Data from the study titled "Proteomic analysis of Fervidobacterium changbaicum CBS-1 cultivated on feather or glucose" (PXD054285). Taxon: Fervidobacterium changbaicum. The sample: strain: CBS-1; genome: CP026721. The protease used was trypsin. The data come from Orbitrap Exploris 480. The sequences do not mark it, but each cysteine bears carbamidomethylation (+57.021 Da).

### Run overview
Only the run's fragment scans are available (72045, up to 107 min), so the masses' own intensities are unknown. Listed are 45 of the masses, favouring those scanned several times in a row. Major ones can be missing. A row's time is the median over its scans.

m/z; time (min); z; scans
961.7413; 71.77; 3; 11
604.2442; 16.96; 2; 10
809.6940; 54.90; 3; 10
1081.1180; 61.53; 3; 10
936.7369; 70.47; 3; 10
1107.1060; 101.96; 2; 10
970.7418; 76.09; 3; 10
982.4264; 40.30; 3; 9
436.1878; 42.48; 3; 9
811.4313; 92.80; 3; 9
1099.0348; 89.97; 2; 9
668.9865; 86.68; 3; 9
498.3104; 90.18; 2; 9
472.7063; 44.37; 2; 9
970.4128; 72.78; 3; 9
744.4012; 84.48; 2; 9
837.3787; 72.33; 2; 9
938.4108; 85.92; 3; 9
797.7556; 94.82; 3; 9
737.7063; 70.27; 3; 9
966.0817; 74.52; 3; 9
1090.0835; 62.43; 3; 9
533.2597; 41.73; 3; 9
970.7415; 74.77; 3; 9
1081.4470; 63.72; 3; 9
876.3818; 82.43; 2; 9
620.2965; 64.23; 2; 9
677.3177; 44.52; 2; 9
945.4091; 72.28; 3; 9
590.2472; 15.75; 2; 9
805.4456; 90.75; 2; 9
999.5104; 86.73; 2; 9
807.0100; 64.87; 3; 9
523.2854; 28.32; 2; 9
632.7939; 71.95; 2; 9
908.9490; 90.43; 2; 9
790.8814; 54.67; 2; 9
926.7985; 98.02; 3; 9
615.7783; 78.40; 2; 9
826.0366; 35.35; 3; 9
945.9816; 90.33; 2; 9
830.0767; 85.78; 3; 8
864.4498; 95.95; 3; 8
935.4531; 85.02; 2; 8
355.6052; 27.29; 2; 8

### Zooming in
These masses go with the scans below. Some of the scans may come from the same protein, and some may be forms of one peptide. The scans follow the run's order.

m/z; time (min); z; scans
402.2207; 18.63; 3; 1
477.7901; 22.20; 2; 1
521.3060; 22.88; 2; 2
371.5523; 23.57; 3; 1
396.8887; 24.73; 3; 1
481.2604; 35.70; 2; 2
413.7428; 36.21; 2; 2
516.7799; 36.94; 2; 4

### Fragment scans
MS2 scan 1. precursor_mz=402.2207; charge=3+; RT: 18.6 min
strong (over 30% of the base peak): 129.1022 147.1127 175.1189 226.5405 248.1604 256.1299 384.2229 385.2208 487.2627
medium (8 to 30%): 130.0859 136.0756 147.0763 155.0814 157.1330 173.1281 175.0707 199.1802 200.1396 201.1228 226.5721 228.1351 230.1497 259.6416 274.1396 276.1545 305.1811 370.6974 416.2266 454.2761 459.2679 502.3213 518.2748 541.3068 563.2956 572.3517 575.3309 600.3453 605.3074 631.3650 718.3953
Call: RASTAISPM(+15.99)VR (99%)
From: DegV family protein (CBS1_00640, A0ABX5QPT9)
Peaks accounted for: {"y_1": 175.1189, "y_4++": 259.6416, "b_4": 416.2266, "y_4-CH4SO": 454.2761, "a_5": 459.2679, "b_5": 487.2627, "y_4": 518.2748, "y_5-CH4SO": 541.3068, "a_6": 572.3517, "b_6": 600.3453, "y_5": 605.3074, "y_6": 718.3953}

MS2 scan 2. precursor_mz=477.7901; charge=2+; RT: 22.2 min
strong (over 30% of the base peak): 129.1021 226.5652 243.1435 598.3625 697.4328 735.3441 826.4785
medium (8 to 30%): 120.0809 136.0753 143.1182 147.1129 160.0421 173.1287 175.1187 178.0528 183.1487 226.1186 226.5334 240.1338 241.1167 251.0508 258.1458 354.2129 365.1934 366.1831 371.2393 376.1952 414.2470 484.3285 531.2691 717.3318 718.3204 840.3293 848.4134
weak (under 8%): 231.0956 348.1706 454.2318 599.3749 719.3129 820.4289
Call: KEVNIPVR (99%)
From: DegV family protein (CBS1_00640, A0ABX5QPT9)
Peaks accounted for: {"y_1": 175.1187, "b_2-H2O": 240.1338, "b_2-NH3": 241.1167, "b_2": 258.1458, "y_3-NH3": 354.2129, "y_3": 371.2393, "b_4-NH3": 454.2318, "y_4": 484.3285, "y_5": 598.3625, "y_6": 697.4328, "y_7": 826.4785}

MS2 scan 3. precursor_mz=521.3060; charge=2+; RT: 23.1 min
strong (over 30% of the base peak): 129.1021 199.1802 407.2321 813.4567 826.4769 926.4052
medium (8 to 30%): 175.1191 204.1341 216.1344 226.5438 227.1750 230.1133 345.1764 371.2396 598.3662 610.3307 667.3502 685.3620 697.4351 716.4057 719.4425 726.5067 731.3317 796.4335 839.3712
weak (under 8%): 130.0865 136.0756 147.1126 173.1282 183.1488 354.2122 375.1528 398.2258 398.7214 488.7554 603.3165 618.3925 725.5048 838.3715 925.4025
Relative to scan 2, the neutral mass is about 87.03 Da heavier. Recurring here: that scan's y_1, y_3, y_5, y_6 and y_7. Moved by the same mass: scan 2's b_2 to 345.1764 (b_3 here).
Call: SKEVNIPVR (99%)
From: DegV family protein (CBS1_00640, A0ABX5QPT9)
Peaks accounted for: {"y_1": 175.1191, "b_2": 216.1344, "b_3": 345.1764, "y_3-NH3": 354.2122, "y_3": 371.2396, "y_5": 598.3662, "y_6": 697.4351, "y_7": 826.4769}

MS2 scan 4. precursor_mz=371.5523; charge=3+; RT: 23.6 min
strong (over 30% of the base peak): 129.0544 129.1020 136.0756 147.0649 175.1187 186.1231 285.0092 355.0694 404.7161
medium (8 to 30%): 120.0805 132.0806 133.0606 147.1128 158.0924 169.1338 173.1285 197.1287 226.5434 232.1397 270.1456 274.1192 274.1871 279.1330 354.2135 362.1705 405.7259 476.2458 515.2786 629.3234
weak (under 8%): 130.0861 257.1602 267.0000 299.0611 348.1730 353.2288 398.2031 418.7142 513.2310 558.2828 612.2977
Call: ASKEVNIPVR (99%)
From: DegV family protein (CBS1_00640, A0ABX5QPT9)
Peaks accounted for: {"y_1-NH3": 158.0924, "y_1": 175.1187, "y_3++": 186.1231, "y_2-NH3": 257.1602, "b_3-NH3": 270.1456, "y_2": 274.1871, "y_3-H2O": 353.2288, "y_3-NH3": 354.2135, "b_4-H2O": 398.2031, "b_5": 515.2786, "b_6-NH3": 612.2977, "b_6": 629.3234}

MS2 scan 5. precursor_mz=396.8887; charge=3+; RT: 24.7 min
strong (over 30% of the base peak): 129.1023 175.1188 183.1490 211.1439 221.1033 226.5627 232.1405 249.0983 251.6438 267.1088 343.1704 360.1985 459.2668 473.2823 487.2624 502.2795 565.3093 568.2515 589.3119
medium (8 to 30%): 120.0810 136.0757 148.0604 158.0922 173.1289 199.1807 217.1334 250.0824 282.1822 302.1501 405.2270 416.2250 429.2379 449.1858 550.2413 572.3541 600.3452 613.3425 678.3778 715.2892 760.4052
Compared with scan 1, the neutral mass is about 16.00 Da lighter. Recurring here: that scan's b_4, b_5, b_6 and y_1. Moved by the same mass, divided by the ion's charge: that scan's y_4 to 502.2795, y_4++ to 251.6438, y_5 to 589.3119.
Call: RASTAISPMVR (99%)
From: DegV family protein (CBS1_00640, A0ABX5QPT9)
Peaks accounted for: {"b_3++": 158.0922, "y_1": 175.1188, "y_4++": 251.6438, "y_3": 405.2270, "b_4": 416.2250, "a_5": 459.2668, "b_5": 487.2624, "y_4": 502.2795, "a_6": 572.3541, "y_5": 589.3119, "b_6": 600.3452}
Probably co-isolated: EHPFGM(+15.99)IQGR [z=3] - y_2 232.1405, b_2 267.1088, y_3 360.1985, y_4 473.2823, b_5 568.2515, b_6 715.2892

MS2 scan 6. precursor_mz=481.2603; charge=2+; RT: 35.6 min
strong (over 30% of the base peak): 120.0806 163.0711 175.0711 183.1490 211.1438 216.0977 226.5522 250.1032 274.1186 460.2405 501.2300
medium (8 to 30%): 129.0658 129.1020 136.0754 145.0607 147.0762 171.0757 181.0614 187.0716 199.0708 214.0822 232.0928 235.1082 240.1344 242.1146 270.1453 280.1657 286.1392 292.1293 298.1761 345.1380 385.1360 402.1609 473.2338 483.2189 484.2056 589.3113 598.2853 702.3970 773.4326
Call: STAISPMVR (85%)
From: DegV family protein (CBS1_00640, A0ABX5QPT9)
Peaks accounted for: {"b_2-H2O": 171.0757, "b_3-H2O": 242.1146, "b_5": 460.2405, "y_5": 589.3113, "y_6": 702.3970, "y_7": 773.4326}

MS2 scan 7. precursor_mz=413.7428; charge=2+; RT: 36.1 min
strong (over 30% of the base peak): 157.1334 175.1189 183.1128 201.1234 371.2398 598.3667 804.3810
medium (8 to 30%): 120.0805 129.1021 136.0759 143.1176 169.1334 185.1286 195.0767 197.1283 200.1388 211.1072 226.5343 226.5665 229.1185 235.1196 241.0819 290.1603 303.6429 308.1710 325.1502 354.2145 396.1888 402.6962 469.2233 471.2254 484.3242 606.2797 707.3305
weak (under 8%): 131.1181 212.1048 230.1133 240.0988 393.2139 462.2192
Relative to scan 2, this peptide measures about 128.09 Da lighter. The peaks in common include that scan's y_1, y_3, y_4 and y_5.
Call: EVNIPVR (95%)
From: DegV family protein (CBS1_00640, A0ABX5QPT9)
Peaks accounted for: {"y_1": 175.1189, "a_2": 201.1234, "b_2-H2O": 211.1072, "b_2": 229.1185, "b_3-H2O": 325.1502, "y_3-NH3": 354.2145, "y_3": 371.2398, "y_4": 484.3242, "y_5": 598.3667}

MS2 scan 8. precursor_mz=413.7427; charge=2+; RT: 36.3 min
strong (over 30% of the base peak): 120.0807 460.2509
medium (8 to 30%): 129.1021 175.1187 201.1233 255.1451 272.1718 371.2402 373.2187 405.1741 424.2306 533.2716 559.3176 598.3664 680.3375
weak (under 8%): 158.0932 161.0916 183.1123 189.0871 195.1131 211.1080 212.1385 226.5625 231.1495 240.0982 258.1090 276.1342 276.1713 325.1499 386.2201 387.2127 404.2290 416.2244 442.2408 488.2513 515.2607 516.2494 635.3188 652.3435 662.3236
The same precursor as scan 7 and at about the same time. The peaks in common include that scan's y_1, y_3 and y_5.
Call: EVNIPVR (85%)
From: DegV family protein (CBS1_00640, A0ABX5QPT9)
Peaks accounted for: {"y_1-NH3": 158.0932, "y_1": 175.1187, "a_2": 201.1233, "b_2-H2O": 211.1080, "b_3-H2O": 325.1499, "y_3": 371.2402, "y_5": 598.3664}
Probably co-isolated: KFQEFVSTPR [z=3] - y_2 272.1718, b_2 276.1713, y_3 373.2187, b_3 404.2290, y_4 460.2509, b_4 533.2716, y_5 559.3176, b_5 680.3375

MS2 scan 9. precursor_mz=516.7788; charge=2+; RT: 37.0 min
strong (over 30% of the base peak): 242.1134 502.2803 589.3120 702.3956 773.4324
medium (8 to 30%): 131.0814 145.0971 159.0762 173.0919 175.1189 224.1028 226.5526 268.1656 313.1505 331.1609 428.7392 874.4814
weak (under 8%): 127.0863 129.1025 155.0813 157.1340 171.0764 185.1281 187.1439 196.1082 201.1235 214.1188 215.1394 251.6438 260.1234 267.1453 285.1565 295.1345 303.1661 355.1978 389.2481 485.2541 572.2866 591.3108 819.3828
Against scan 6, this peptide measures about 71.04 Da heavier. Recurring here: scan 6's y_5, y_6 and y_7.
Call: ASTAISPMVR (99%)
From: DegV family protein (CBS1_00640, A0ABX5QPT9)
Peaks accounted for: {"a_2": 131.0814, "internal-TA-CO": 145.0971, "internal-TA-H2O": 155.0813, "internal-AI-CO": 157.1340, "b_2": 159.0762, "internal-TA": 173.0919, "y_1": 175.1189, "internal-AI": 185.1281, "internal-IS": 201.1235, "b_3-H2O": 242.1134, "b_3": 260.1234, "a_4": 303.1661, "b_4-H2O": 313.1505, "b_4": 331.1609, "y_8-H2O++": 428.7392, "y_4-NH3": 485.2541, "y_4": 502.2803, "y_5-NH3": 572.2866, "y_5": 589.3120, "y_6": 702.3956, "y_7": 773.4324, "y_8": 874.4814}

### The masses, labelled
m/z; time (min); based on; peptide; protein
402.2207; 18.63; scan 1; RASTAISPM(+15.99)VR; DegV family protein (A0ABX5QPT9)
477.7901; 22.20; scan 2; KEVNIPVR; DegV family protein (A0ABX5QPT9)
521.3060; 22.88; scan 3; SKEVNIPVR; DegV family protein (A0ABX5QPT9)
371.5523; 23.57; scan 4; ASKEVNIPVR; DegV family protein (A0ABX5QPT9)
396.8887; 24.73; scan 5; RASTAISPMVR; DegV family protein (A0ABX5QPT9)
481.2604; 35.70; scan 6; STAISPMVR; DegV family protein (A0ABX5QPT9)
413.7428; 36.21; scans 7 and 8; EVNIPVR; DegV family protein (A0ABX5QPT9)
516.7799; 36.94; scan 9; ASTAISPMVR; DegV family protein (A0ABX5QPT9)

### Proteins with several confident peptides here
- Scans 1, 2, 3, 4, 5, 6, 7, 8 and 9: 7 peptides of DegV family protein (CBS1_00640, A0ABX5QPT9). These scans cover residues 110-119 and 125-135 of its 291 residues.